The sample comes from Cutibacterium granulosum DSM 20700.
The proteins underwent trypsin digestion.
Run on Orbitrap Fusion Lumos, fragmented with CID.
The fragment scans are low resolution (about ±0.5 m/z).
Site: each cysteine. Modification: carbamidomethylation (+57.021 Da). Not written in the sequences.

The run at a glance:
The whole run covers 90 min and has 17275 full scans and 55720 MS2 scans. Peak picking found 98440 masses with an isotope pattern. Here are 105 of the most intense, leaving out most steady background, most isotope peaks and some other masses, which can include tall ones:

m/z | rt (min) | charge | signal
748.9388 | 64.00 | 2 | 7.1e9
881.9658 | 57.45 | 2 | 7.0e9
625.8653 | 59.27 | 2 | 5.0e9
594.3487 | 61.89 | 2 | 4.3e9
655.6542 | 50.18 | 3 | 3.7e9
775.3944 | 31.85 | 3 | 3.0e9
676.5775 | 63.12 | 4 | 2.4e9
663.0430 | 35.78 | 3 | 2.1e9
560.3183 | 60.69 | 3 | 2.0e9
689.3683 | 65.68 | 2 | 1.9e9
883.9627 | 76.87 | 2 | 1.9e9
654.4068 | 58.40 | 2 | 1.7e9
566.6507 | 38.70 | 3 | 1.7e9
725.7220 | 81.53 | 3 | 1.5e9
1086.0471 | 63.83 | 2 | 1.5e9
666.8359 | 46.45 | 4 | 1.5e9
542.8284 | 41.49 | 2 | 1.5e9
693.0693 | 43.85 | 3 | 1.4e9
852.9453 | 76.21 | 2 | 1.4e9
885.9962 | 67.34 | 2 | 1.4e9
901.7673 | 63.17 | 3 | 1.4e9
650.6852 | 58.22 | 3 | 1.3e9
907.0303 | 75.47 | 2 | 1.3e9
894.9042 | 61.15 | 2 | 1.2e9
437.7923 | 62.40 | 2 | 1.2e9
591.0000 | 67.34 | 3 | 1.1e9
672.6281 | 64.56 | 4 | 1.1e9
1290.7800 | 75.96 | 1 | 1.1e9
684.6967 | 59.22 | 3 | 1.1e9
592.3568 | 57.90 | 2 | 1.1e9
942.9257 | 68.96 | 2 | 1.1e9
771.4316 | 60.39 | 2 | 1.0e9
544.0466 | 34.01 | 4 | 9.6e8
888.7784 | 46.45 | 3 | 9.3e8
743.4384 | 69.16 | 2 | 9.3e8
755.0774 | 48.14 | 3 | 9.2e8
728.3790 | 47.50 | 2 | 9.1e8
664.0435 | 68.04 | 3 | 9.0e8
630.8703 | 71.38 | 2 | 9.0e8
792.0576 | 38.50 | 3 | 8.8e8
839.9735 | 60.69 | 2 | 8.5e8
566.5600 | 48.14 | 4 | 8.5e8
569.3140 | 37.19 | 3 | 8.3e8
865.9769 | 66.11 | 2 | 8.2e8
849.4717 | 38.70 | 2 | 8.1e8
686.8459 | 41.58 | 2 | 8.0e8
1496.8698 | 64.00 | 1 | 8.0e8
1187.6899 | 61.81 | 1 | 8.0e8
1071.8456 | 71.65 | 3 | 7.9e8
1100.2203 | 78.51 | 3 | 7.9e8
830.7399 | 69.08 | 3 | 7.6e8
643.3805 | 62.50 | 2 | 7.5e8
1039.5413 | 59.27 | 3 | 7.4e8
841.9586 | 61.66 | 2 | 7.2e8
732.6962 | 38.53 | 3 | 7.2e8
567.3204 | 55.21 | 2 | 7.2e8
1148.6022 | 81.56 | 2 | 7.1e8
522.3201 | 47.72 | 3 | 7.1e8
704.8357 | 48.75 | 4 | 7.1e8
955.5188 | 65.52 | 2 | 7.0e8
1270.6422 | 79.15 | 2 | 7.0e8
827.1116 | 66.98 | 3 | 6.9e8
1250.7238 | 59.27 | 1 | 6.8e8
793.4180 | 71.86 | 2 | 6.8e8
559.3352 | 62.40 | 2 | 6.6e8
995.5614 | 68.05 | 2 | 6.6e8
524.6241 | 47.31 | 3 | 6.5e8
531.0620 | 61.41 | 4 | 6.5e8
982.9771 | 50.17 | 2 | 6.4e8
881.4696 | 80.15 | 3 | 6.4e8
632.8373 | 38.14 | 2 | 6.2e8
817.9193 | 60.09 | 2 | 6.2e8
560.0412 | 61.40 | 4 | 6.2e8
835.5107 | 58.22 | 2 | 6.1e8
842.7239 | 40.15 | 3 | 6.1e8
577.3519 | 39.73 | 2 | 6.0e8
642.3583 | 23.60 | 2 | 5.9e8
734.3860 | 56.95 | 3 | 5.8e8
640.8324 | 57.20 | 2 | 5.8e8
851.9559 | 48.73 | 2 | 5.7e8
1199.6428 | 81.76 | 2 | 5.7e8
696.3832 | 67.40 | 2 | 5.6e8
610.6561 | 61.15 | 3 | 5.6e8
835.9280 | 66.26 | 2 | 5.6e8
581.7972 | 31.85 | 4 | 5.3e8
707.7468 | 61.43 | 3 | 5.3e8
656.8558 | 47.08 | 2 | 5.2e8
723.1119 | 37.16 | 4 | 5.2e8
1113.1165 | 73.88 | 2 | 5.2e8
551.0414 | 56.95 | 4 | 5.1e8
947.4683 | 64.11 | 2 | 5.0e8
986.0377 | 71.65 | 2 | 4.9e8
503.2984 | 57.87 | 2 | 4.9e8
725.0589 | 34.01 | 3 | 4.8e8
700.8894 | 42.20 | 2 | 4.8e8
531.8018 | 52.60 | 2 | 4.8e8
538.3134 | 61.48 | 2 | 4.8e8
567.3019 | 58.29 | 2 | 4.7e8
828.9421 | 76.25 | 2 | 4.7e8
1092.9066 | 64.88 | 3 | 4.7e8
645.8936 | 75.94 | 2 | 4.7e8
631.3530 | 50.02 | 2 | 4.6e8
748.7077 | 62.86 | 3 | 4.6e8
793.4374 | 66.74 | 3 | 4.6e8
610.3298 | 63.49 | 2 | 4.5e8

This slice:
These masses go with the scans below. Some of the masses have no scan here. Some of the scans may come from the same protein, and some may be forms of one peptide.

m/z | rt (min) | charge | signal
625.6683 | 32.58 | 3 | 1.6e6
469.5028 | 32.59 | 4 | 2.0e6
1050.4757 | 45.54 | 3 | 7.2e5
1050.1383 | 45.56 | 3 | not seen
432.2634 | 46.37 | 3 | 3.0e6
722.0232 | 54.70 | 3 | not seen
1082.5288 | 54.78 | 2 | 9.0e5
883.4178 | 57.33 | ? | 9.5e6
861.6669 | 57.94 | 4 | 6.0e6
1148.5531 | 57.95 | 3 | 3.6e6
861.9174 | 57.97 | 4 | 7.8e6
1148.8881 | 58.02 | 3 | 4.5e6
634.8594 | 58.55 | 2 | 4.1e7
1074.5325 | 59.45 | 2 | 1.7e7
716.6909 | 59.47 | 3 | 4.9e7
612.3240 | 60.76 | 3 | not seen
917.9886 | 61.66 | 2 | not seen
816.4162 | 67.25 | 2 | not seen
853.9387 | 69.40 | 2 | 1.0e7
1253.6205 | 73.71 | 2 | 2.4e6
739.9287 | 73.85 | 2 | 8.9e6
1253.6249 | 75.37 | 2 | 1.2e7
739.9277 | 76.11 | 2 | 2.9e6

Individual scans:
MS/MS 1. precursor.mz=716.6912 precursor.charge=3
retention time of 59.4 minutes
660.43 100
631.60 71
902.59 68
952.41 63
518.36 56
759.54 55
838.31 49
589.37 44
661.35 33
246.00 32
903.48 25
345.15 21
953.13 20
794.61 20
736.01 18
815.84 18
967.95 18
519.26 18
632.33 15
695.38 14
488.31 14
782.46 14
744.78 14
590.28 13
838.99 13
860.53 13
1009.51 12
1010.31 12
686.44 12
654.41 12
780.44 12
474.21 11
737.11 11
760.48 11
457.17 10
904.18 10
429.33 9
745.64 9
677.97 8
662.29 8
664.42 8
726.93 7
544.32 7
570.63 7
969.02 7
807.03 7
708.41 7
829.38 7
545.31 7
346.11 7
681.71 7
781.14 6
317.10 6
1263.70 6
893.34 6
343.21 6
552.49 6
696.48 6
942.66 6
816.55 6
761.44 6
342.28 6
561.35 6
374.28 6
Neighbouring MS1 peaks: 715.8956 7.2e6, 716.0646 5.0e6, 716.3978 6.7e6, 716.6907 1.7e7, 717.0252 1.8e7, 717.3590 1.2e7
Call: MNVESFNLDHTTVAAPFVR (confidence 0.99)
Protein: S-ribosylhomocysteine lyase (luxS, A0A9X5LUC6)
Labelled peaks:
660.43 100 y6
631.60 71 ?
902.59 68 y16++
952.41 63 y17++
518.36 56 y4
759.54 55 y7
838.31 49 y15++
589.37 44 y5
661.35 33 y6 13C
246.00 32 b2
903.48 25 ?
345.15 21 b3
953.13 20 ?
794.61 20 y14++
736.01 18 b13-H2O++
815.84 18 b15++
967.95 18 ?
519.26 18 y4 13C
632.33 15 ?
695.38 14 b12++
488.31 14 ?
782.46 14 ?
744.78 14 b13++
590.28 13 y5 13C
838.99 13 ?
860.53 13 y8
1009.51 12 ?
1010.31 12 ?
686.44 12 b12-H2O++
654.41 12 ?
780.44 12 b14++
474.21 11 b4
737.11 11 ?
760.48 11 y7 13C
457.17 10 b4-NH3
904.18 10 ?
429.33 9 ?
745.64 9 ?
677.97 8 ?
662.29 8 ?
664.42 8 ?
726.93 7 ?
544.32 7 b5-NH3
570.63 7 ?
969.02 7 ?
807.03 7 b15-H2O++
708.41 7 b6
829.38 7 ?
545.31 7 ?
346.11 7 ?
681.71 7 ?
781.14 6 ?
317.10 6 ?
1263.70 6 ?
893.34 6 ?
343.21 6 ?
552.49 6 ?
696.48 6 ?
942.66 6 ?
816.55 6 ?
761.44 6 ?
342.28 6 ?
561.35 6 b5
374.28 6 ?

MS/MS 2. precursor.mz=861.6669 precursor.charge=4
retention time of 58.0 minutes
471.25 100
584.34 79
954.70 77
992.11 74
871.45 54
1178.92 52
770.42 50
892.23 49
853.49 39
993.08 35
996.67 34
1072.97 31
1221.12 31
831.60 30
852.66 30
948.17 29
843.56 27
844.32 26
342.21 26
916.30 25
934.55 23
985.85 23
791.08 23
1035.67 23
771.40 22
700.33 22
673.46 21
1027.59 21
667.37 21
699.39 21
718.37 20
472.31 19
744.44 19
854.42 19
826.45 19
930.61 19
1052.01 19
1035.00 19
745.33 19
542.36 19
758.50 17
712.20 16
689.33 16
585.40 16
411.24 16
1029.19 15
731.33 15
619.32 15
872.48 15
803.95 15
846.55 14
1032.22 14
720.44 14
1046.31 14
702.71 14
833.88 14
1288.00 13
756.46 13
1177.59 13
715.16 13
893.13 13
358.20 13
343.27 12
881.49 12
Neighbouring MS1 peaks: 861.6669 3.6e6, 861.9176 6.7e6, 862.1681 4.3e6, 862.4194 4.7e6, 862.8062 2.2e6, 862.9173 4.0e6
Call: DILELDATPAANEVQCGWGANHSIHAAQEAVR (confidence 0.99)
Protein: S-ribosylhomocysteine lyase (luxS, A0A9X5LUC6)
Labelled peaks:
471.25 100 b4
584.34 79 b5
954.70 77 ?
992.11 74 y28+++
871.45 54 b8
1178.92 52 ?
770.42 50 b7
892.23 49 y25+++
853.49 39 b8-H2O
993.08 35 ?
996.67 34 y18++
1072.97 31 y30+++
1221.12 31 ?
831.60 30 ?
852.66 30 y16++
948.17 29 ?
843.56 27 ?
844.32 26 ?
342.21 26 b3
916.30 25 ?
934.55 23 ?
985.85 23 ?
791.08 23 ?
1035.67 23 ?
771.40 22 b7 13C
700.33 22 ?
673.46 21 y6
1027.59 21 ?
667.37 21 ?
699.39 21 b6
718.37 20 ?
472.31 19 b4 13C
744.44 19 y7
854.42 19 b8-H2O 13C
826.45 19 ?
930.61 19 ?
1052.01 19 ?
1035.00 19 ?
745.33 19 ?
542.36 19 ?
758.50 17 ?
712.20 16 ?
689.33 16 ?
585.40 16 b5 13C
411.24 16 ?
1029.19 15 ?
731.33 15 ?
619.32 15 ?
872.48 15 b8 13C
803.95 15 ?
846.55 14 ?
1032.22 14 ?
720.44 14 ?
1046.31 14 y19++
702.71 14 ?
833.88 14 ?
1288.00 13 ?
756.46 13 ?
1177.59 13 ?
715.16 13 ?
893.13 13 ?
358.20 13 ?
343.27 12 ?
881.49 12 y8

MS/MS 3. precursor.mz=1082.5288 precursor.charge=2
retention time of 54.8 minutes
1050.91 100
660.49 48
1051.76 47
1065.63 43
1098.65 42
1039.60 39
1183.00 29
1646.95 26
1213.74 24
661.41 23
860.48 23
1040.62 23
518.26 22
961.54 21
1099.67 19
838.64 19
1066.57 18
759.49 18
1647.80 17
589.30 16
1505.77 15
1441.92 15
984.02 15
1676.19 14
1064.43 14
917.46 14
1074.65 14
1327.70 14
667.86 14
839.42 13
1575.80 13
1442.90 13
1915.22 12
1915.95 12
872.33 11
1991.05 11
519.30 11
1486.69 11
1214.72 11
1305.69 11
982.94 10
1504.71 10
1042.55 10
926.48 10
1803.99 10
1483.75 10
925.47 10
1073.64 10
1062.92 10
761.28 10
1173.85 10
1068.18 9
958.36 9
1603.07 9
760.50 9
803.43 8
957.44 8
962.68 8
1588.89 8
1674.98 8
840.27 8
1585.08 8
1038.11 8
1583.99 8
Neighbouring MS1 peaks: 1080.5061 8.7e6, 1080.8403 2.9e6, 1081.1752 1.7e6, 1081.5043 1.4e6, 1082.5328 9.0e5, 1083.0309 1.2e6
Relative to scan 1, this peptide measures about 15.99 Da heavier. Shared peaks include scan 1's y4, y5, y6, y7 and y8.
Call: M[+15.9949]NVESFNLDHTTVAAPFVR (confidence 0.99)
Protein: S-ribosylhomocysteine lyase (luxS, A0A9X5LUC6)
Labelled peaks:
1050.91 100 ?
660.49 48 y6
1051.76 47 ?
1065.63 43 ?
1098.65 42 y10
1039.60 39 ?
1183.00 29 ?
1646.95 26 b15
1213.74 24 y11
661.41 23 y6 13C
860.48 23 y8
1040.62 23 ?
518.26 22 y4
961.54 21 y9
1099.67 19 y10 13C
838.64 19 ?
1066.57 18 ?
759.49 18 y7
1647.80 17 b15 13C
589.30 16 y5
1505.77 15 ?
1441.92 15 ?
984.02 15 ?
1676.19 14 ?
1064.43 14 ?
917.46 14 ?
1074.65 14 ?
1327.70 14 ?
667.86 14 ?
839.42 13 ?
1575.80 13 b14
1442.90 13 ?
1915.22 12 ?
1915.95 12 ?
872.33 11 ?
1991.05 11 ?
519.30 11 ?
1486.69 11 b13-H2O
1214.72 11 y11 13C
1305.69 11 ?
982.94 10 ?
1504.71 10 b13
1042.55 10 ?
926.48 10 ?
1803.99 10 y16
1483.75 10 ?
925.47 10 ?
1073.64 10 precursor-H2O++
1062.92 10 ?
761.28 10 ?
1173.85 10 ?
1068.18 9 ?
958.36 9 ?
1603.07 9 ?
760.50 9 y7 13C
803.43 8 ?
957.44 8 ?
962.68 8 y9 13C
1588.89 8 ?
1674.98 8 y15
840.27 8 ?
1585.08 8 ?
1038.11 8 ?
1583.99 8 ?

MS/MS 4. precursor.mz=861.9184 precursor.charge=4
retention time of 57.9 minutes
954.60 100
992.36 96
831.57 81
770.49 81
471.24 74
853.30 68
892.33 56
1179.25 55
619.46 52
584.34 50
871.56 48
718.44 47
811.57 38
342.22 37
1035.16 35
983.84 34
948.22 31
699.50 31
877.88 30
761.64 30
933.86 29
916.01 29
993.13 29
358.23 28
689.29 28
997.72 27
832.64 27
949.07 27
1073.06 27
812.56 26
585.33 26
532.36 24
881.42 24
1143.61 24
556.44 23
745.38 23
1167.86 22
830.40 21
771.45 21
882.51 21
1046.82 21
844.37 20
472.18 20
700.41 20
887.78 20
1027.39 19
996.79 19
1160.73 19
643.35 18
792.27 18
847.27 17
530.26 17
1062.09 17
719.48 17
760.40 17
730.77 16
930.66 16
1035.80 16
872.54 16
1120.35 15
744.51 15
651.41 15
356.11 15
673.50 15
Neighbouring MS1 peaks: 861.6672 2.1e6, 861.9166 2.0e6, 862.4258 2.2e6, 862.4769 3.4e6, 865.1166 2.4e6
Call: DILELDATPAANEVQCGWGANHSIHAAQEAVR via the M+1 peak (confidence 0.80)
Protein: S-ribosylhomocysteine lyase (luxS, A0A9X5LUC6), if the peptide is right
Labelled peaks:
954.60 100 ?
992.36 96 b18++
831.57 81 ?
770.49 81 b7
471.24 74 b4
853.30 68 ?
892.33 56 y25+++
1179.25 55 ?
619.46 52 ?
584.34 50 b5
871.56 48 ?
718.44 47 ?
811.57 38 ?
342.22 37 b3
1035.16 35 y29+++
983.84 34 ?
948.22 31 ?
699.50 31 b6
877.88 30 ?
761.64 30 ?
933.86 29 ?
916.01 29 ?
993.13 29 ?
358.23 28 ?
689.29 28 ?
997.72 27 ?
832.64 27 ?
949.07 27 ?
1073.06 27 ?
812.56 26 ?
585.33 26 ?
532.36 24 ?
881.42 24 y8
1143.61 24 ?
556.44 23 ?
745.38 23 ?
1167.86 22 y21++
830.40 21 ?
771.45 21 b7 13C
882.51 21 ?
1046.82 21 ?
844.37 20 ?
472.18 20 b4 13C
700.41 20 ?
887.78 20 ?
1027.39 19 ?
996.79 19 y18++
1160.73 19 ?
643.35 18 ?
792.27 18 ?
847.27 17 ?
530.26 17 ?
1062.09 17 ?
719.48 17 ?
760.40 17 ?
730.77 16 ?
930.66 16 ?
1035.80 16 ?
872.54 16 ?
1120.35 15 ?
744.51 15 y7
651.41 15 ?
356.11 15 ?
673.50 15 y6

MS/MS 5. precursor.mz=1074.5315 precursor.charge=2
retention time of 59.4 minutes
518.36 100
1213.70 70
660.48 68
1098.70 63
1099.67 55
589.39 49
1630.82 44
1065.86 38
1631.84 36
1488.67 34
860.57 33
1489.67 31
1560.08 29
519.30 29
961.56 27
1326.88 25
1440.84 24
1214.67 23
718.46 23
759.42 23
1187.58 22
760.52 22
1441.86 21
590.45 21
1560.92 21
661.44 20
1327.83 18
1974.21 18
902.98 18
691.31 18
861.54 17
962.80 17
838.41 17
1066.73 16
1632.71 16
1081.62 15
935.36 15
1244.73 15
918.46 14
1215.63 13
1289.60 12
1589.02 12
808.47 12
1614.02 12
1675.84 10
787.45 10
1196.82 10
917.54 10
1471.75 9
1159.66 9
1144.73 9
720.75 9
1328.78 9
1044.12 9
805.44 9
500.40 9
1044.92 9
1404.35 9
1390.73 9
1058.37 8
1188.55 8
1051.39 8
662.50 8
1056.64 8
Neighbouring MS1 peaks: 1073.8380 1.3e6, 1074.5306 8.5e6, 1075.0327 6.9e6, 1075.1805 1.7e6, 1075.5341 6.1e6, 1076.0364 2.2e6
Same neutral mass as scan 1, at another charge and at about the same time. Recurring here: scan 1's y4, y5, y6, y7 and y8.
Call: MNVESFNLDHTTVAAPFVR (confidence 0.99)
Protein: S-ribosylhomocysteine lyase (luxS, A0A9X5LUC6)
Labelled peaks:
518.36 100 y4
1213.70 70 y11
660.48 68 y6
1098.70 63 y10
1099.67 55 y10 13C
589.39 49 y5
1630.82 44 b15
1065.86 38 precursor-H2O++
1631.84 36 b15 13C
1488.67 34 b13
860.57 33 y8
1489.67 31 b13 13C
1560.08 29 ?
519.30 29 y4 13C
961.56 27 y9
1326.88 25 y12
1440.84 24 y13
1214.67 23 y11 13C
718.46 23 ?
759.42 23 y7
1187.58 22 b10
760.52 22 ?
1441.86 21 y13 13C
590.45 21 y5 13C
1560.92 21 ?
661.44 20 y6 13C
1327.83 18 y12 13C
1974.21 18 ?
902.98 18 ?
691.31 18 b6-NH3
861.54 17 y8 13C
962.80 17 ?
838.41 17 ?
1066.73 16 ?
1632.71 16 ?
1081.62 15 y10-NH3
935.36 15 b8
1244.73 15 ?
918.46 14 b8-NH3
1215.63 13 ?
1289.60 12 ?
1589.02 12 ?
808.47 12 ?
1614.02 12 ?
1675.84 10 ?
787.45 10 ?
1196.82 10 ?
917.54 10 b8-H2O
1471.75 9 b13-NH3
1159.66 9 ?
1144.73 9 ?
720.75 9 ?
1328.78 9 ?
1044.12 9 ?
805.44 9 b7-NH3
500.40 9 y4-H2O
1044.92 9 ?
1404.35 9 ?
1390.73 9 ?
1058.37 8 ?
1188.55 8 b10 13C
1051.39 8 ?
662.50 8 ?
1056.64 8 ?

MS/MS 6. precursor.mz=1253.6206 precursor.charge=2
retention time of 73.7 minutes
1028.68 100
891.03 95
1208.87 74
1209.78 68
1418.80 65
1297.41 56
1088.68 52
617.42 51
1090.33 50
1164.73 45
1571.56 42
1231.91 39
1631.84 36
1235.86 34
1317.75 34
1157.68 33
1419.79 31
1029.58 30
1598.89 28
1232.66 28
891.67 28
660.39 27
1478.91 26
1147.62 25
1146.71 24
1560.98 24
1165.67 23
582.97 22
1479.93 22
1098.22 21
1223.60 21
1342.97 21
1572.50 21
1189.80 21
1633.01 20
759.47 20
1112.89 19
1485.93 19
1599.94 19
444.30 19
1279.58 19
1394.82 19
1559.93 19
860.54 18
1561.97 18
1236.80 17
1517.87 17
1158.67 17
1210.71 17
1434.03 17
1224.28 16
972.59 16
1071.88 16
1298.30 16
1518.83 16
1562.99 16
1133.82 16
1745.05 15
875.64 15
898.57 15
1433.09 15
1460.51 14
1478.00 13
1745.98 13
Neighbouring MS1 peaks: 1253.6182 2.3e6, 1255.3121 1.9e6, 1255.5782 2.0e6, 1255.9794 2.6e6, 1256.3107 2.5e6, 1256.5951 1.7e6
Call: SEAIYVVLNVTCEPATVQEIDR (confidence 0.90)
Protein: Small ribosomal subunit protein bS6 (rpsF, U1GHN0)
Labelled peaks:
1028.68 100 y9
891.03 95 ?
1208.87 74 ?
1209.78 68 ?
1418.80 65 y12
1297.41 56 ?
1088.68 52 b10
617.42 51 ?
1090.33 50 ?
1164.73 45 ?
1571.56 42 ?
1231.91 39 ?
1631.84 36 y14
1235.86 34 ?
1317.75 34 y11
1157.68 33 y10
1419.79 31 y12 13C
1029.58 30 y9 13C
1598.89 28 ?
1232.66 28 ?
891.67 28 ?
660.39 27 y5
1478.91 26 b13
1147.62 25 ?
1146.71 24 ?
1560.98 24 ?
1165.67 23 ?
582.97 22 ?
1479.93 22 b13 13C
1098.22 21 ?
1223.60 21 ?
1342.97 21 ?
1572.50 21 ?
1189.80 21 b11
1633.01 20 y14 13C
759.47 20 y6
1112.89 19 ?
1485.93 19 ?
1599.94 19 ?
444.30 19 ?
1279.58 19 ?
1394.82 19 ?
1559.93 19 ?
860.54 18 y7
1561.97 18 ?
1236.80 17 ?
1517.87 17 y13
1158.67 17 y10 13C
1210.71 17 ?
1434.03 17 ?
1224.28 16 ?
972.59 16 b9-NH3
1071.88 16 ?
1298.30 16 ?
1518.83 16 y13 13C
1562.99 16 ?
1133.82 16 ?
1745.05 15 y15
875.64 15 b8
898.57 15 ?
1433.09 15 ?
1460.51 14 ?
1478.00 13 ?
1745.98 13 y15 13C

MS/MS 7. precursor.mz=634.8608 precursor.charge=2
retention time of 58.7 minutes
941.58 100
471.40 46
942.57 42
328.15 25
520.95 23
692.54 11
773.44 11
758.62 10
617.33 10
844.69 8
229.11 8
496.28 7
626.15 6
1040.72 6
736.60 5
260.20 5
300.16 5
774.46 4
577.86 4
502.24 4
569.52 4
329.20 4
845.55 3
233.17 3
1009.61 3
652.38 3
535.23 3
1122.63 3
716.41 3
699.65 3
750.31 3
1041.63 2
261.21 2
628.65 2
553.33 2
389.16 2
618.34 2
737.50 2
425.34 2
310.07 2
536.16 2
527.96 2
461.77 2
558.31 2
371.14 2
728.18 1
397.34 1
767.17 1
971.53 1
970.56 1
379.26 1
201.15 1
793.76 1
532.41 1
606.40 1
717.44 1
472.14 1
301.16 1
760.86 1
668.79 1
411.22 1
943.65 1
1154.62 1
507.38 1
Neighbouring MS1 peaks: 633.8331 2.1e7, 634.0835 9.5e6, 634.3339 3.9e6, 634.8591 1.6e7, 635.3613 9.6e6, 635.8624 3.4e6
Call: LDVPAGVDIEIK (confidence 0.99)
Protein: Small ribosomal subunit protein uS10 (rpsJ, U1G9X5)
Labelled peaks:
941.58 100 y9
471.40 46 y9++
942.57 42 y9 13C
328.15 25 b3
520.95 23 y10++
692.54 11 ?
773.44 11 y7
758.62 10 ?
617.33 10 y5
844.69 8 ?
229.11 8 b2
496.28 7 b5
626.15 6 ?
1040.72 6 y10
736.60 5 ?
260.20 5 y2
300.16 5 a3
774.46 4 y7 13C
577.86 4 ?
502.24 4 y4
569.52 4 ?
329.20 4 ?
845.55 3 ?
233.17 3 ?
1009.61 3 b10
652.38 3 b7
535.23 3 b6-H2O
1122.63 3 b11
716.41 3 y6
699.65 3 ?
750.31 3 ?
1041.63 2 y10 13C
261.21 2 ?
628.65 2 ?
553.33 2 b6
389.16 2 y3
618.34 2 y5 13C
737.50 2 ?
425.34 2 ?
310.07 2 ?
536.16 2 ?
527.96 2 ?
461.77 2 ?
558.31 2 ?
371.14 2 ?
728.18 1 ?
397.34 1 ?
767.17 1 ?
971.53 1 ?
970.56 1 ?
379.26 1 ?
201.15 1 ?
793.76 1 ?
532.41 1 ?
606.40 1 ?
717.44 1 y6 13C
472.14 1 ?
301.16 1 ?
760.86 1 ?
668.79 1 ?
411.22 1 ?
943.65 1 ?
1154.62 1 ?
507.38 1 ?

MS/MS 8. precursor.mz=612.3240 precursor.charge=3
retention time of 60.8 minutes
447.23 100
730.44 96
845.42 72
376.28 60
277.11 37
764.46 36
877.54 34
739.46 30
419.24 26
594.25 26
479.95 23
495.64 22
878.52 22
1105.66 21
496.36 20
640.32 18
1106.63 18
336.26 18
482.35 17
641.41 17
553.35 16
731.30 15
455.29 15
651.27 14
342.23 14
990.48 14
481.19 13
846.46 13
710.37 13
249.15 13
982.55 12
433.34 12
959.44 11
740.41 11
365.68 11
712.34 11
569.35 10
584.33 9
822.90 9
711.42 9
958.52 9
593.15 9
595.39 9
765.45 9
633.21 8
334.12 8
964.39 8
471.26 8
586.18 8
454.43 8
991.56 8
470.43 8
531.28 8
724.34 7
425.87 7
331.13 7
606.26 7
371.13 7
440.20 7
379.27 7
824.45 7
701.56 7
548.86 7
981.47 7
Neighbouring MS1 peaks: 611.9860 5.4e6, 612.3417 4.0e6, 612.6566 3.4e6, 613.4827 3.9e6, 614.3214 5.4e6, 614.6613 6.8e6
Call: KYEVMILIDPTVEER (confidence 0.99)
Protein: Small ribosomal subunit protein bS6 (rpsF, U1GHN0)
Labelled peaks:
447.23 100 ?
730.44 96 y6
845.42 72 y7
376.28 60 ?
277.11 37 ?
764.46 36 b6
877.54 34 b7
739.46 30 ?
419.24 26 ?
594.25 26 ?
479.95 23 y8++
495.64 22 ?
878.52 22 b7 13C
1105.66 21 b9
496.36 20 ?
640.32 18 ?
1106.63 18 b9 13C
336.26 18 ?
482.35 17 ?
641.41 17 ?
553.35 16 b9++
731.30 15 y6 13C
455.29 15 ?
651.27 14 b5
342.23 14 ?
990.48 14 b8
481.19 13 ?
846.46 13 y7 13C
710.37 13 ?
249.15 13 ?
982.55 12 ?
433.34 12 y3
959.44 11 ?
740.41 11 ?
365.68 11 ?
712.34 11 ?
569.35 10 ?
584.33 9 ?
822.90 9 ?
711.42 9 ?
958.52 9 y8
593.15 9 y10++ or b10-H2O++
595.39 9 ?
765.45 9 b6 13C
633.21 8 ?
334.12 8 ?
964.39 8 ?
471.26 8 ?
586.18 8 ?
454.43 8 ?
991.56 8 b8 13C
470.43 8 ?
531.28 8 ?
724.34 7 ?
425.87 7 ?
331.13 7 ?
606.26 7 ?
371.13 7 ?
440.20 7 ?
379.27 7 ?
824.45 7 ?
701.56 7 ?
548.86 7 ?
981.47 7 ?

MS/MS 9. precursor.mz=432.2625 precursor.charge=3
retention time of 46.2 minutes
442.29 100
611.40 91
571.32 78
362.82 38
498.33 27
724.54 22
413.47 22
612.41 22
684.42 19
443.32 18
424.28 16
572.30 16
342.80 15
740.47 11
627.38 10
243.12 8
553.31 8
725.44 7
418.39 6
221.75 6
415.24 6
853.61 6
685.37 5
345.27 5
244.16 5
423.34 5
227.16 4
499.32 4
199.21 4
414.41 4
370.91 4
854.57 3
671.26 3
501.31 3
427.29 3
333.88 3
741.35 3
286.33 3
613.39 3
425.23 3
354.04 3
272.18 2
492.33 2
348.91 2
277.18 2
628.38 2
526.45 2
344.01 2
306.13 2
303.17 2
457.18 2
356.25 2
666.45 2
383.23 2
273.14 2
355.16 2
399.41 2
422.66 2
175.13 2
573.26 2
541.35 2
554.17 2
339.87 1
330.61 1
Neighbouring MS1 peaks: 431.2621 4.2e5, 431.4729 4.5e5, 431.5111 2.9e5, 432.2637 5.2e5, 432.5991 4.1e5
Call: RLIDILEPTPK (confidence 0.99)
Protein: Small ribosomal subunit protein uS10 (rpsJ, U1G9X5)
Labelled peaks:
442.29 100 y4
611.40 91 b5
571.32 78 y5
362.82 38 b6++
498.33 27 b4
724.54 22 b6
413.47 22 ?
612.41 22 b5 13C
684.42 19 y6
443.32 18 y4 13C
424.28 16 y4-H2O
572.30 16 y5 13C
342.80 15 y6++
740.47 11 ?
627.38 10 ?
243.12 8 ?
553.31 8 y5-H2O
725.44 7 b6 13C
418.39 6 ?
221.75 6 y4++
415.24 6 ?
853.61 6 b7
685.37 5 y6 13C
345.27 5 y3
244.16 5 ?
423.34 5 ?
227.16 4 y2-NH3
499.32 4 b4 13C
199.21 4 ?
414.41 4 ?
370.91 4 ?
854.57 3 b7 13C
671.26 3 ?
501.31 3 ?
427.29 3 b7++
333.88 3 ?
741.35 3 ?
286.33 3 y5++
613.39 3 ?
425.23 3 ?
354.04 3 ?
272.18 2 ?
492.33 2 ?
348.91 2 ?
277.18 2 ?
628.38 2 ?
526.45 2 b9++
344.01 2 ?
306.13 2 ?
303.17 2 ?
457.18 2 ?
356.25 2 ?
666.45 2 ?
383.23 2 ?
273.14 2 ?
355.16 2 ?
399.41 2 ?
422.66 2 ?
175.13 2 ?
573.26 2 ?
541.35 2 ?
554.17 2 y5-H2O 13C
339.87 1 ?
330.61 1 ?

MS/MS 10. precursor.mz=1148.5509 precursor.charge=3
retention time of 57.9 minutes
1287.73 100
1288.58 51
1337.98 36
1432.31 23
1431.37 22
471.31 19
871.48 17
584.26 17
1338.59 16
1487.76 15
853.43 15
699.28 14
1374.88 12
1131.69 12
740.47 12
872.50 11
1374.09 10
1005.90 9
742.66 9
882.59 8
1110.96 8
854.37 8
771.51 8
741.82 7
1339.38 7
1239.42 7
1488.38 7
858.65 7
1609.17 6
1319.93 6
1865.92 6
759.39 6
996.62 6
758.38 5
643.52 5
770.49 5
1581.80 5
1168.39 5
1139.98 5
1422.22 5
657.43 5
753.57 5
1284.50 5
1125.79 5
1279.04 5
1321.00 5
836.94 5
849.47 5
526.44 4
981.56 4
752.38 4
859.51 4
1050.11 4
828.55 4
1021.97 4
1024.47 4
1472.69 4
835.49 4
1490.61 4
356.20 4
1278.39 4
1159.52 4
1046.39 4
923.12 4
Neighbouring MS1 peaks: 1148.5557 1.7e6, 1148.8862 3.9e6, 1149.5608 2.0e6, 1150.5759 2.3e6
The same neutral mass as scan 2, in a different charge state and at about the same time. Shared peaks include scan 2's b4, b6, b7, b8 and y18++.
Call: DILELDATPAANEVQCGWGANHSIHAAQEAVR (confidence 0.90)
Protein: S-ribosylhomocysteine lyase (luxS, A0A9X5LUC6)
Labelled peaks:
1287.73 100 ?
1288.58 51 ?
1337.98 36 y25++
1432.31 23 ?
1431.37 22 ?
471.31 19 b4
871.48 17 b8
584.26 17 b5 or y5-H2O
1338.59 16 ?
1487.76 15 ?
853.43 15 b8-H2O
699.28 14 b6
1374.88 12 ?
1131.69 12 ?
740.47 12 ?
872.50 11 b8 13C
1374.09 10 ?
1005.90 9 ?
742.66 9 ?
882.59 8 ?
1110.96 8 y20++
854.37 8 b8-H2O 13C
771.51 8 ?
741.82 7 ?
1339.38 7 ?
1239.42 7 ?
1488.38 7 ?
858.65 7 y24+++
1609.17 6 ?
1319.93 6 ?
1865.92 6 ?
759.39 6 ?
996.62 6 y18++
758.38 5 ?
643.52 5 ?
770.49 5 b7
1581.80 5 ?
1168.39 5 ?
1139.98 5 ?
1422.22 5 ?
657.43 5 ?
753.57 5 ?
1284.50 5 ?
1125.79 5 ?
1279.04 5 ?
1321.00 5 ?
836.94 5 ?
849.47 5 ?
526.44 4 ?
981.56 4 ?
752.38 4 b7-H2O
859.51 4 ?
1050.11 4 ?
828.55 4 ?
1021.97 4 ?
1024.47 4 ?
1472.69 4 ?
835.49 4 ?
1490.61 4 ?
356.20 4 ?
1278.39 4 ?
1159.52 4 ?
1046.39 4 ?
923.12 4 ?

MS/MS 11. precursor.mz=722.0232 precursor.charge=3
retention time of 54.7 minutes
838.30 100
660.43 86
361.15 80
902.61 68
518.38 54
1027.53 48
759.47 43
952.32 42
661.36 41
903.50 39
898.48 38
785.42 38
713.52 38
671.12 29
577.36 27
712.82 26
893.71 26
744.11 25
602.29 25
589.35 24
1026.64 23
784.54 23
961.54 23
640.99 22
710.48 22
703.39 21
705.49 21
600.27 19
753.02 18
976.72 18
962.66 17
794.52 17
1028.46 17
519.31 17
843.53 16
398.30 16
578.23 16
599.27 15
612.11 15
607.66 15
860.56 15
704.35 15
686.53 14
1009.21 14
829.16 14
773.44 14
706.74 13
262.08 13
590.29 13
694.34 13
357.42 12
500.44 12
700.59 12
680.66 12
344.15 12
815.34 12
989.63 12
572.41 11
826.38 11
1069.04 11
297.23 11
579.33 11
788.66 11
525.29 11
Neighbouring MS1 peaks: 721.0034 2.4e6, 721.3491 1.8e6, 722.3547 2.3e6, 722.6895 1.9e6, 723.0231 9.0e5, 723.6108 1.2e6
Same neutral mass as scan 3, in a different charge state and at about the same time. Recurring here: that scan's y4, y5, y6, y7, y8 and y9.
Call: M[+15.9949]NVESFNLDHTTVAAPFVR (confidence 0.99)
Protein: S-ribosylhomocysteine lyase (luxS, A0A9X5LUC6)
Labelled peaks:
838.30 100 b7 or y15++
660.43 86 y6
361.15 80 b3
902.61 68 y16++
518.38 54 y4
1027.53 48 ?
759.47 43 y7
952.32 42 y17++
661.36 41 y6 13C
903.50 39 ?
898.48 38 ?
785.42 38 ?
713.52 38 ?
671.12 29 ?
577.36 27 b5
712.82 26 ?
893.71 26 ?
744.11 25 ?
602.29 25 b10++ or y16+++
589.35 24 y5
1026.64 23 ?
784.54 23 ?
961.54 23 y9
640.99 22 ?
710.48 22 ?
703.39 21 b12++
705.49 21 ?
600.27 19 ?
753.02 18 b13++
976.72 18 ?
962.66 17 y9 13C
794.52 17 y14++
1028.46 17 ?
519.31 17 y4 13C
843.53 16 y8-NH3
398.30 16 ?
578.23 16 ?
599.27 15 ?
612.11 15 ?
607.66 15 y11++
860.56 15 y8
704.35 15 ?
686.53 14 ?
1009.21 14 y18++
829.16 14 ?
773.44 14 ?
706.74 13 ?
262.08 13 b2
590.29 13 ?
694.34 13 b12-H2O++
357.42 12 ?
500.44 12 ?
700.59 12 ?
680.66 12 ?
344.15 12 b3-NH3
815.34 12 ?
989.63 12 ?
572.41 11 ?
826.38 11 ?
1069.04 11 ?
297.23 11 ?
579.33 11 ?
788.66 11 b14++
525.29 11 ?

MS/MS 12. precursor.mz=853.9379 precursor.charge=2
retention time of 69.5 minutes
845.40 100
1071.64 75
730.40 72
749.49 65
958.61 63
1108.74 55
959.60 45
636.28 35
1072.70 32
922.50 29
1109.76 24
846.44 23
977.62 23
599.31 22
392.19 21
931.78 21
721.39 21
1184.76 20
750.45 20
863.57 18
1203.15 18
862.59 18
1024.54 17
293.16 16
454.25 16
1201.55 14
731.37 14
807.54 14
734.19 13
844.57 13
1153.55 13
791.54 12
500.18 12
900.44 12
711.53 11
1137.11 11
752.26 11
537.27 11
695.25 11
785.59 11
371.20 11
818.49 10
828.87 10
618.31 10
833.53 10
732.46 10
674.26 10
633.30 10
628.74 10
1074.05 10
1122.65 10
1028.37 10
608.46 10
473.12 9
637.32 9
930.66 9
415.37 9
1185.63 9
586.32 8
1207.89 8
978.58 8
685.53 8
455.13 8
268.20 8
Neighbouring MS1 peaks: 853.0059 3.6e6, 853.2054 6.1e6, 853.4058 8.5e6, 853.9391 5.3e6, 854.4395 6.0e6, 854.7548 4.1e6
Relative to scan 8, the neutral mass is about 128.09 Da lighter. Recurring here: that scan's y6, y7 and y8. Shifted by that mass: that scan's b6 to 636.28 (b5 here), b7 to 749.49 (b6 here), b8 to 862.59 (b7 here), b9 to 977.62 (b8 here).
Call: YEVMILIDPTVEER (confidence 0.99)
Protein: Small ribosomal subunit protein bS6 (rpsF, U1GHN0)
Labelled peaks:
845.40 100 y7
1071.64 75 y9
730.40 72 y6
749.49 65 b6
958.61 63 y8
1108.74 55 ?
959.60 45 y8 13C
636.28 35 b5
1072.70 32 y9 13C
922.50 29 ?
1109.76 24 ?
846.44 23 y7 13C
977.62 23 b8
599.31 22 ?
392.19 21 b3
931.78 21 ?
721.39 21 a6
1184.76 20 y10
750.45 20 b6 13C
863.57 18 ?
1203.15 18 ?
862.59 18 b7
1024.54 17 ?
293.16 16 b2
454.25 16 ?
1201.55 14 ?
731.37 14 ?
807.54 14 ?
734.19 13 ?
844.57 13 b7-H2O
1153.55 13 ?
791.54 12 ?
500.18 12 ?
900.44 12 ?
711.53 11 ?
1137.11 11 ?
752.26 11 ?
537.27 11 ?
695.25 11 ?
785.59 11 ?
371.20 11 ?
818.49 10 ?
828.87 10 ?
618.31 10 b5-H2O
833.53 10 ?
732.46 10 ?
674.26 10 ?
633.30 10 y5
628.74 10 ?
1074.05 10 ?
1122.65 10 ?
1028.37 10 ?
608.46 10 a5
473.12 9 ?
637.32 9 b5 13C
930.66 9 ?
415.37 9 ?
1185.63 9 y10 13C
586.32 8 ?
1207.89 8 ?
978.58 8 b8 13C
685.53 8 ?
455.13 8 ?
268.20 8 ?

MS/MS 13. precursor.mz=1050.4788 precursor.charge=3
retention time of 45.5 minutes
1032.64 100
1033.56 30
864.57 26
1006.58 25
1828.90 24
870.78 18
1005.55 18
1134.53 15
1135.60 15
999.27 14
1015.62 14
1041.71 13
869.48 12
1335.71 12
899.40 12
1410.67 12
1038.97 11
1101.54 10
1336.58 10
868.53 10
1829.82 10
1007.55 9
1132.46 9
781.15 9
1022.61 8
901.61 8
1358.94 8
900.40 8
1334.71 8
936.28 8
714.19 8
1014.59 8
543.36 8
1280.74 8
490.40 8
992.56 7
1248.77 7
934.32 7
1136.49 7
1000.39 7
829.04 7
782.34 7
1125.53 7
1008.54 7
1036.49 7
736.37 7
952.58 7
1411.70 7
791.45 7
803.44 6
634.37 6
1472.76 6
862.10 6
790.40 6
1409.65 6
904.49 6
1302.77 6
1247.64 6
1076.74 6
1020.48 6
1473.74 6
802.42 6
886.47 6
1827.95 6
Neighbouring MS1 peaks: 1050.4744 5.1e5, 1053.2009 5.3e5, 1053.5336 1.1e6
Call: FCQPNHDHLEMPAVHSIEHSFAECVR via the M+2 peak (confidence 0.90)
Protein: S-ribosylhomocysteine lyase (luxS, A0A9X5LUC6)
Labelled peaks:
1032.64 100 ?
1033.56 30 ?
864.57 26 ?
1006.58 25 ?
1828.90 24 ?
870.78 18 ?
1005.55 18 y8
1134.53 15 y9
1135.60 15 ?
999.27 14 ?
1015.62 14 ?
1041.71 13 ?
869.48 12 ?
1335.71 12 ?
899.40 12 b7
1410.67 12 ?
1038.97 11 ?
1101.54 10 ?
1336.58 10 ?
868.53 10 y7
1829.82 10 ?
1007.55 9 ?
1132.46 9 ?
781.15 9 ?
1022.61 8 ?
901.61 8 ?
1358.94 8 ?
900.40 8 b7 13C
1334.71 8 y11
936.28 8 ?
714.19 8 ?
1014.59 8 ?
543.36 8 ?
1280.74 8 ?
490.40 8 ?
992.56 7 ?
1248.77 7 b21-H2O++
934.32 7 ?
1136.49 7 ?
1000.39 7 ?
829.04 7 ?
782.34 7 ?
1125.53 7 y19++
1008.54 7 ?
1036.49 7 b8
736.37 7 y12++
952.58 7 ?
1411.70 7 ?
791.45 7 ?
803.44 6 ?
634.37 6 y5
1472.76 6 ?
862.10 6 ?
790.40 6 ?
1409.65 6 b11
904.49 6 ?
1302.77 6 ?
1247.64 6 y10
1076.74 6 ?
1020.48 6 ?
1473.74 6 ?
802.42 6 ?
886.47 6 ?
1827.95 6 ?

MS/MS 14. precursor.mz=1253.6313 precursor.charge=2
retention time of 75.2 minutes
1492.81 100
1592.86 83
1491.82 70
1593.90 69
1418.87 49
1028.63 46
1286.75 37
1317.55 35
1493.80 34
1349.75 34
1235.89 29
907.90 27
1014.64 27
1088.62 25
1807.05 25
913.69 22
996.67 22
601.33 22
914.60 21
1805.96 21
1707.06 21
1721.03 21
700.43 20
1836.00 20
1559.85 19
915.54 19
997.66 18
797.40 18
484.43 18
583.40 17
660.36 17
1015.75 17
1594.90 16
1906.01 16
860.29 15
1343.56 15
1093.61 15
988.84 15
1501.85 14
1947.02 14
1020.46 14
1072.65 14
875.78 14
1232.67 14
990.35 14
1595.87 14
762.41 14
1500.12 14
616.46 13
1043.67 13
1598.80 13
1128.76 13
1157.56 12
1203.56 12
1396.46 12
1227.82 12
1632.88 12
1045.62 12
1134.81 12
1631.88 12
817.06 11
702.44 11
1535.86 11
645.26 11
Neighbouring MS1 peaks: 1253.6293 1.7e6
The same precursor as scan 6. Shared peaks include that scan's b10, y5, y9, y10, y11, y12 and y14.
Call: SEAIYVVLNVTCEPATVQEIDR (confidence 0.90)
Protein: Small ribosomal subunit protein bS6 (rpsF, U1GHN0)
Labelled peaks:
1492.81 100 ?
1592.86 83 ?
1491.82 70 ?
1593.90 69 ?
1418.87 49 y12
1028.63 46 y9
1286.75 37 ?
1317.55 35 y11
1493.80 34 ?
1349.75 34 b12
1235.89 29 ?
907.90 27 ?
1014.64 27 ?
1088.62 25 b10
1807.05 25 ?
913.69 22 ?
996.67 22 ?
601.33 22 ?
914.60 21 ?
1805.96 21 ?
1707.06 21 ?
1721.03 21 ?
700.43 20 ?
1836.00 20 ?
1559.85 19 ?
915.54 19 ?
997.66 18 ?
797.40 18 ?
484.43 18 ?
583.40 17 ?
660.36 17 y5
1015.75 17 ?
1594.90 16 ?
1906.01 16 ?
860.29 15 ?
1343.56 15 ?
1093.61 15 ?
988.84 15 ?
1501.85 14 ?
1947.02 14 a18
1020.46 14 ?
1072.65 14 ?
875.78 14 ?
1232.67 14 ?
990.35 14 ?
1595.87 14 ?
762.41 14 b7
1500.12 14 ?
616.46 13 ?
1043.67 13 ?
1598.80 13 ?
1128.76 13 ?
1157.56 12 y10
1203.56 12 ?
1396.46 12 ?
1227.82 12 ?
1632.88 12 y14 13C
1045.62 12 ?
1134.81 12 ?
1631.88 12 y14
817.06 11 ?
702.44 11 ?
1535.86 11 ?
645.26 11 ?

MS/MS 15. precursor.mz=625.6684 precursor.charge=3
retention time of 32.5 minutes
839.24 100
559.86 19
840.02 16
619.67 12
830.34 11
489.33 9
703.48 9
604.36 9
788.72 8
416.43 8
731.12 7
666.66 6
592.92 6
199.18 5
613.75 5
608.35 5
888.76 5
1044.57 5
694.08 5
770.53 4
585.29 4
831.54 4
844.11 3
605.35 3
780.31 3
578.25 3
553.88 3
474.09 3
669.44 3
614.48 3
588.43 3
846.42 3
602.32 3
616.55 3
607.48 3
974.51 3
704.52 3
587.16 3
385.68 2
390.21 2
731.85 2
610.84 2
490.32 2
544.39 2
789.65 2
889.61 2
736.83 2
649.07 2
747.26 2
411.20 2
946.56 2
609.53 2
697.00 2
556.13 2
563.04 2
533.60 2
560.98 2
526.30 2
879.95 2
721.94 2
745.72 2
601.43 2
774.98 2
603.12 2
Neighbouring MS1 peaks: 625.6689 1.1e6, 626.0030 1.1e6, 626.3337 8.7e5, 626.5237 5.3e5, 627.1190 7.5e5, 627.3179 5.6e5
Call: VVTDEKGTVDKVDVWGK (confidence 0.99)
Protein: Small ribosomal subunit protein bS6 (rpsF, U1GHN0)
Labelled peaks:
839.24 100 y15++
559.86 19 y15+++
840.02 16 ?
619.67 12 precursor-H2O+++
830.34 11 b8 or y15-H2O++
489.33 9 y4
703.48 9 y6
604.36 9 y5
788.72 8 y14++
416.43 8 ?
731.12 7 y13++
666.66 6 y12++
592.92 6 ?
199.18 5 b2
613.75 5 ?
608.35 5 ?
888.76 5 ?
1044.57 5 b10
694.08 5 b13++
770.53 4 ?
585.29 4 ?
831.54 4 ?
844.11 3 ?
605.35 3 y5 13C
780.31 3 ?
578.25 3 ?
553.88 3 ?
474.09 3 ?
669.44 3 ?
614.48 3 ?
588.43 3 ?
846.42 3 ?
602.32 3 y11++
616.55 3 ?
607.48 3 ?
974.51 3 ?
704.52 3 y6 13C
587.16 3 ?
385.68 2 ?
390.21 2 y3
731.85 2 ?
610.84 2 ?
490.32 2 y4 13C
544.39 2 b5
789.65 2 ?
889.61 2 ?
736.83 2 ?
649.07 2 ?
747.26 2 ?
411.20 2 ?
946.56 2 y8
609.53 2 ?
697.00 2 ?
556.13 2 ?
563.04 2 ?
533.60 2 ?
560.98 2 ?
526.30 2 ?
879.95 2 ?
721.94 2 ?
745.72 2 ?
601.43 2 ?
774.98 2 ?
603.12 2 ?

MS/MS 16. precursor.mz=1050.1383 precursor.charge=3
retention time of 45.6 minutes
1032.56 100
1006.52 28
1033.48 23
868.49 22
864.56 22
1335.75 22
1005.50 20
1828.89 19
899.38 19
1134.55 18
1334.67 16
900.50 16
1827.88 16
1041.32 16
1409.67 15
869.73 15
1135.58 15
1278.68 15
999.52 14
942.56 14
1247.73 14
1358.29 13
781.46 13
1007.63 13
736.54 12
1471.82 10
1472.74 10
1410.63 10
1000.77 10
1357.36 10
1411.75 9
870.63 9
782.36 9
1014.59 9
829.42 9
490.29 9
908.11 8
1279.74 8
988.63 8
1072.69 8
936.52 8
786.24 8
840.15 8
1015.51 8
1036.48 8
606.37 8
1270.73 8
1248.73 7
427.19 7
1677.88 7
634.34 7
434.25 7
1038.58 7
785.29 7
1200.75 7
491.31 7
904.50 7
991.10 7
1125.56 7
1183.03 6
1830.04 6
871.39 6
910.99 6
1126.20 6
Call: no confident match

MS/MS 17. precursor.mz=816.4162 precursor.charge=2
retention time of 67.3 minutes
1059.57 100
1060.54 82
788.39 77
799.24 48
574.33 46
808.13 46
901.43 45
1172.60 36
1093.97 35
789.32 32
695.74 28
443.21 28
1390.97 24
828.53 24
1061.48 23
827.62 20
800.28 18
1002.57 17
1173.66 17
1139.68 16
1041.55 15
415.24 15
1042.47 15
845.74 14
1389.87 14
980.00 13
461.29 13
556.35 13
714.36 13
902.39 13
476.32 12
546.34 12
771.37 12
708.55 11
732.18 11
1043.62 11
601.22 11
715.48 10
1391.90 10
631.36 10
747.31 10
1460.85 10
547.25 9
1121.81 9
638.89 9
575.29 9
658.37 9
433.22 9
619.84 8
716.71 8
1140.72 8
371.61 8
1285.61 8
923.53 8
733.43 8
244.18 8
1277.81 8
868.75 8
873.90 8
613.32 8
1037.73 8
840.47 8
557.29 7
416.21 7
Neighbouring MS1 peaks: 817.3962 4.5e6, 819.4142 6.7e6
Call: unassigned

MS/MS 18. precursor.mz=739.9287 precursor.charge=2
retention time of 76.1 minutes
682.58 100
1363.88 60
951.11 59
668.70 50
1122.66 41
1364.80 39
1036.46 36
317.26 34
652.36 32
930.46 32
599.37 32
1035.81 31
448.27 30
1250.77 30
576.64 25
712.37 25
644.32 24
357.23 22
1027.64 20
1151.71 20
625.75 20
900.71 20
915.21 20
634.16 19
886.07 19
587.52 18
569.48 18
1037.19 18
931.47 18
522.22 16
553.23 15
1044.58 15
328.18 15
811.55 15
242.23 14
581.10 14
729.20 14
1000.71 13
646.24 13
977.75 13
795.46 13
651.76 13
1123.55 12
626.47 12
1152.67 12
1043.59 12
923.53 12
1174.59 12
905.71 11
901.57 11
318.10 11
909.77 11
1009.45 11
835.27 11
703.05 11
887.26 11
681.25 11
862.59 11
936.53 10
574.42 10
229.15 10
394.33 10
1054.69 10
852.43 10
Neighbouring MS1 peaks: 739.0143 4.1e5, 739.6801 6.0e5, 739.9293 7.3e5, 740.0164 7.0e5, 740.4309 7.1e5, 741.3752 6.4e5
Relative to scan 7, the neutral mass is about 210.14 Da heavier. Shared peaks include scan 7's b3, b6, b7, b10 and b11. Moved by the same mass, divided by the ion's charge: scan 7's y3 to 599.37 (y5 here), y4 to 712.37 (y6 here), y9 to 1151.71 (y11 here), y9++ to 576.64 (y11++ here), y10 to 1250.77 (y12 here).
Call: LDVPAGVDIEIKLP (confidence 0.99)
Protein: Small ribosomal subunit protein uS10 (rpsJ, U1G9X5)
Labelled peaks:
682.58 100 b13++
1363.88 60 b13
951.11 59 ?
668.70 50 ?
1122.66 41 b11
1364.80 39 b13 13C
1036.46 36 ?
317.26 34 ?
652.36 32 b7
930.46 32 ?
599.37 32 y5
1035.81 31 ?
448.27 30 ?
1250.77 30 y12
576.64 25 y11++
712.37 25 y6
644.32 24 ?
357.23 22 y3
1027.64 20 ?
1151.71 20 y11
625.75 20 ?
900.71 20 ?
915.21 20 ?
634.16 19 ?
886.07 19 ?
587.52 18 ?
569.48 18 ?
1037.19 18 ?
931.47 18 ?
522.22 16 ?
553.23 15 b6
1044.58 15 ?
328.18 15 b3
811.55 15 ?
242.23 14 ?
581.10 14 ?
729.20 14 ?
1000.71 13 ?
646.24 13 ?
977.75 13 ?
795.46 13 ?
651.76 13 ?
1123.55 12 b11 13C
626.47 12 ?
1152.67 12 y11 13C
1043.59 12 ?
923.53 12 ?
1174.59 12 ?
905.71 11 ?
901.57 11 ?
318.10 11 ?
909.77 11 ?
1009.45 11 b10
835.27 11 ?
703.05 11 ?
887.26 11 ?
681.25 11 ?
862.59 11 b9-H2O
936.53 10 ?
574.42 10 ?
229.15 10 b2 or y2
394.33 10 ?
1054.69 10 y10
852.43 10 ?

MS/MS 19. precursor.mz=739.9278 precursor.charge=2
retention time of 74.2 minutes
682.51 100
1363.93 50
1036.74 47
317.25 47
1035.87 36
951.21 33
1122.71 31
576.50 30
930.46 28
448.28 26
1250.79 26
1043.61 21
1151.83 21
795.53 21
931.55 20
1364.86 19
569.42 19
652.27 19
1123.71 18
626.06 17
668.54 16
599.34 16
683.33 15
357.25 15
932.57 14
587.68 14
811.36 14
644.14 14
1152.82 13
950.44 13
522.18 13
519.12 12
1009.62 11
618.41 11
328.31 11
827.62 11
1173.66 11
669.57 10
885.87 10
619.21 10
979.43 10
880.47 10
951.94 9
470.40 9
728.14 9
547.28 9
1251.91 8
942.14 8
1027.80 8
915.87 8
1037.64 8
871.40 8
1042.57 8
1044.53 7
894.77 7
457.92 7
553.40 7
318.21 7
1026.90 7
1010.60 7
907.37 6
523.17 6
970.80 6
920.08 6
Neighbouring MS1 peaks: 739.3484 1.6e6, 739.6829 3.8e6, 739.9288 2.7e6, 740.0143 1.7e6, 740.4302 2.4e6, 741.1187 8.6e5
Same precursor as scan 18, but 2 min earlier. Shared peaks include that scan's b10, b11, b13, b13++, y3, y5, y11 and y11++.
Call: LDVPAGVDIEIKLP (confidence 0.99)
Protein: Small ribosomal subunit protein uS10 (rpsJ, U1G9X5)
Labelled peaks:
682.51 100 b13++
1363.93 50 b13
1036.74 47 ?
317.25 47 ?
1035.87 36 ?
951.21 33 ?
1122.71 31 b11
576.50 30 y11++
930.46 28 ?
448.28 26 ?
1250.79 26 y12 or b12
1043.61 21 ?
1151.83 21 y11
795.53 21 ?
931.55 20 ?
1364.86 19 b13 13C
569.42 19 ?
652.27 19 b7
1123.71 18 b11 13C
626.06 17 y12++ or b12++
668.54 16 ?
599.34 16 y5
683.33 15 ?
357.25 15 y3
932.57 14 ?
587.68 14 ?
811.36 14 ?
644.14 14 ?
1152.82 13 y11 13C
950.44 13 ?
522.18 13 ?
519.12 12 ?
1009.62 11 b10
618.41 11 ?
328.31 11 b3
827.62 11 y7
1173.66 11 ?
669.57 10 ?
885.87 10 ?
619.21 10 ?
979.43 10 ?
880.47 10 b9
951.94 9 ?
470.40 9 y4
728.14 9 ?
547.28 9 ?
1251.91 8 ?
942.14 8 ?
1027.80 8 ?
915.87 8 ?
1037.64 8 ?
871.40 8 ?
1042.57 8 ?
1044.53 7 ?
894.77 7 ?
457.92 7 ?
553.40 7 b6
318.21 7 ?
1026.90 7 ?
1010.60 7 b10 13C
907.37 6 ?
523.17 6 ?
970.80 6 ?
920.08 6 ?

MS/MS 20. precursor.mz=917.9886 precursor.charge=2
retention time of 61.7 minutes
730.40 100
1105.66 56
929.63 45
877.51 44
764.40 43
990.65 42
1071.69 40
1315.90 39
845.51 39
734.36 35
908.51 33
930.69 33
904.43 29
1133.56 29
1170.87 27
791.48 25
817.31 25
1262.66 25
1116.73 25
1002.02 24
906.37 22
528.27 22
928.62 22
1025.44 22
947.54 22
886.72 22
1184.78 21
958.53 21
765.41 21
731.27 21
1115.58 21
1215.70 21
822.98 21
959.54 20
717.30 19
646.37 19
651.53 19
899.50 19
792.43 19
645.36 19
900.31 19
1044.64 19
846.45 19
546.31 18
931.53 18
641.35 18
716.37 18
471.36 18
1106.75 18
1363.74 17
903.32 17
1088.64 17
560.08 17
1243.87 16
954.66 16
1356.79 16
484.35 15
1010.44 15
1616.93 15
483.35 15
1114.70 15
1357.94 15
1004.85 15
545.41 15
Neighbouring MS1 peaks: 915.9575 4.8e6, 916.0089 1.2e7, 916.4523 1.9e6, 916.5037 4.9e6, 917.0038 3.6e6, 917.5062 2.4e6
Same neutral mass as scan 8, in a different charge state. Shared peaks include scan 8's b5, b6, b7, b8, b9, y6, y7 and y8.
Call: KYEVMILIDPTVEER (confidence 0.90)
Protein: Small ribosomal subunit protein bS6 (rpsF, U1GHN0)
Labelled peaks:
730.40 100 y6
1105.66 56 b9
929.63 45 ?
877.51 44 b7
764.40 43 b6
990.65 42 b8
1071.69 40 y9
1315.90 39 y11
845.51 39 y7
734.36 35 ?
908.51 33 precursor-H2O++
930.69 33 ?
904.43 29 ?
1133.56 29 ?
1170.87 27 ?
791.48 25 ?
817.31 25 ?
1262.66 25 ?
1116.73 25 ?
1002.02 24 ?
906.37 22 ?
528.27 22 ?
928.62 22 ?
1025.44 22 ?
947.54 22 ?
886.72 22 ?
1184.78 21 y10 or b10-H2O
958.53 21 y8
765.41 21 b6 13C
731.27 21 y6 13C
1115.58 21 ?
1215.70 21 ?
822.98 21 ?
959.54 20 ?
717.30 19 ?
646.37 19 ?
651.53 19 b5
899.50 19 ?
792.43 19 ?
645.36 19 ?
900.31 19 ?
1044.64 19 ?
846.45 19 y7 13C
546.31 18 ?
931.53 18 ?
641.35 18 ?
716.37 18 ?
471.36 18 ?
1106.75 18 b9 13C
1363.74 17 ?
903.32 17 ?
1088.64 17 b9-NH3
560.08 17 ?
1243.87 16 ?
954.66 16 ?
1356.79 16 ?
484.35 15 ?
1010.44 15 ?
1616.93 15 ?
483.35 15 ?
1114.70 15 ?
1357.94 15 ?
1004.85 15 ?
545.41 15 ?

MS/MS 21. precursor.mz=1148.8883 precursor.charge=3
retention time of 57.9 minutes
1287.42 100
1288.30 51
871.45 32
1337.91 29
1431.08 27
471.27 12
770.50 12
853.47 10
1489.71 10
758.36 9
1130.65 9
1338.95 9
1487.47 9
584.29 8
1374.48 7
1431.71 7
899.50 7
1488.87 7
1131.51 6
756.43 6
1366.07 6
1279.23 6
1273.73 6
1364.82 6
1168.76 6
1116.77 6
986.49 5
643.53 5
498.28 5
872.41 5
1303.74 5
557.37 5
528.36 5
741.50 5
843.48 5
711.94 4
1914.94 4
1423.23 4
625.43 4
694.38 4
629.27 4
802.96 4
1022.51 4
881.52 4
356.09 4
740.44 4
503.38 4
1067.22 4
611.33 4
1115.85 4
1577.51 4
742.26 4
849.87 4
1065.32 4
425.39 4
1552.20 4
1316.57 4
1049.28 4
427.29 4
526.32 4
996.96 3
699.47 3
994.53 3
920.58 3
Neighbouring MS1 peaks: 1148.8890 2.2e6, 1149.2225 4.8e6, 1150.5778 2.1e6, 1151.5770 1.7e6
Compared with scan 2, the neutral mass is about 1.00 Da heavier. The peaks in common include scan 2's b4, b6, b7, b8, y8 and y18++.
Call: DILELDATPAANEVQCGWGAN[+0.9840]HSIHAAQEAVR (confidence 0.60) / DILELDATPAANEVQCGWGANHSIHAAQEAVR via the M+1 peak (confidence 0.15) / DILELDATPAANEVQ[+0.9840]CGWGANHSIHAAQEAVR (confidence 0.05) / DILELDATPAAN[+0.9840]EVQCGWGANHSIHAAQEAVR (confidence 0.05)
A deamidated peptide is hard to tell from a heavier isotope of the unmodified one.
Protein: S-ribosylhomocysteine lyase (luxS, A0A9X5LUC6)
Labelled peaks (first sequence):
1287.42 100 y24++
1288.30 51 ?
871.45 32 b8
1337.91 29 y25++
1431.08 27 y27++
471.27 12 b4
770.50 12 b7
853.47 10 ?
1489.71 10 ?
758.36 9 ?
1130.65 9 ?
1338.95 9 ?
1487.47 9 y28++
584.29 8 b5 or y5-H2O
1374.48 7 ?
1431.71 7 ?
899.50 7 b17++
1488.87 7 ?
1131.51 6 ?
756.43 6 ?
1366.07 6 ?
1279.23 6 ?
1273.73 6 b24-H2O++
1364.82 6 ?
1168.76 6 ?
1116.77 6 ?
986.49 5 ?
643.53 5 ?
498.28 5 ?
872.41 5 b8 13C
1303.74 5 ?
557.37 5 ?
528.36 5 ?
741.50 5 ?
843.48 5 a8
711.94 4 ?
1914.94 4 ?
1423.23 4 ?
625.43 4 ?
694.38 4 ?
629.27 4 ?
802.96 4 ?
1022.51 4 ?
881.52 4 y8
356.09 4 ?
740.44 4 ?
503.38 4 ?
1067.22 4 ?
611.33 4 ?
1115.85 4 ?
1577.51 4 ?
742.26 4 ?
849.87 4 ?
1065.32 4 ?
425.39 4 ?
1552.20 4 y29++
1316.57 4 y12-NH3
1049.28 4 ?
427.29 4 ?
526.32 4 ?
996.96 3 y18++
699.47 3 b6
994.53 3 y9
920.58 3 ?

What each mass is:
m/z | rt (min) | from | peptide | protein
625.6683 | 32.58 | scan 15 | VVTDEKGTVDKVDVWGK | rpsF
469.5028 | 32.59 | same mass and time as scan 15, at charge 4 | VVTDEKGTVDKVDVWGK | rpsF
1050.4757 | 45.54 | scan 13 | FCQPNHDHLEMPAVHSIEHSFAECVR via the M+2 peak | luxS
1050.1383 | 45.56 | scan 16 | not assigned | -
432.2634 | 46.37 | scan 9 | RLIDILEPTPK | rpsJ
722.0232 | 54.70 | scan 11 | M[+15.9949]NVESFNLDHTTVAAPFVR | luxS
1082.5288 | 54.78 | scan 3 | M[+15.9949]NVESFNLDHTTVAAPFVR | luxS
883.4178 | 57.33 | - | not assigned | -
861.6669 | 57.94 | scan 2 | DILELDATPAANEVQCGWGANHSIHAAQEAVR | luxS
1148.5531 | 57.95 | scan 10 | DILELDATPAANEVQCGWGANHSIHAAQEAVR | luxS
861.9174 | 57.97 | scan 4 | DILELDATPAANEVQCGWGANHSIHAAQEAVR via the M+1 peak (uncertain) | luxS, if the peptide is right
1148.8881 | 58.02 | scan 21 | DILELDATPAANEVQCGWGAN[+0.9840]HSIHAAQEAVR (uncertain) | luxS
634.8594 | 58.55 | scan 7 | LDVPAGVDIEIK | rpsJ
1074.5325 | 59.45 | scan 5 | MNVESFNLDHTTVAAPFVR | luxS
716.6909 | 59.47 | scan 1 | MNVESFNLDHTTVAAPFVR | luxS
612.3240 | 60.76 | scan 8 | KYEVMILIDPTVEER | rpsF
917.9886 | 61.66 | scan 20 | KYEVMILIDPTVEER | rpsF
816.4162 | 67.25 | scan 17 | not assigned | -
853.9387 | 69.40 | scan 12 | YEVMILIDPTVEER | rpsF
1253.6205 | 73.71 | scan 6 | SEAIYVVLNVTCEPATVQEIDR | rpsF
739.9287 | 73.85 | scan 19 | LDVPAGVDIEIKLP | rpsJ
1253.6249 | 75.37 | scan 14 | SEAIYVVLNVTCEPATVQEIDR | rpsF
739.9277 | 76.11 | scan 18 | LDVPAGVDIEIKLP | rpsJ

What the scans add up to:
- Scans 1, 2, 3, 5, 10, 11, 13 and 21: 3 peptides of S-ribosylhomocysteine lyase (luxS, A0A9X5LUC6). These scans cover residues 11-29, 49-74 and 115-146 of its 160 residues. Scan 4 may belong here too.
- Scans 6, 8, 12, 14, 15 and 20: 4 peptides of Small ribosomal subunit protein bS6 (rpsF, U1GHN0). These scans cover residues 3-17, 29-45 and 56-77 of its 96 residues.
- Scans 7, 9, 18 and 19: 3 peptides of Small ribosomal subunit protein uS10 (rpsJ, U1G9X5). These scans cover residues 72-82 and 90-103 of its 103 residues.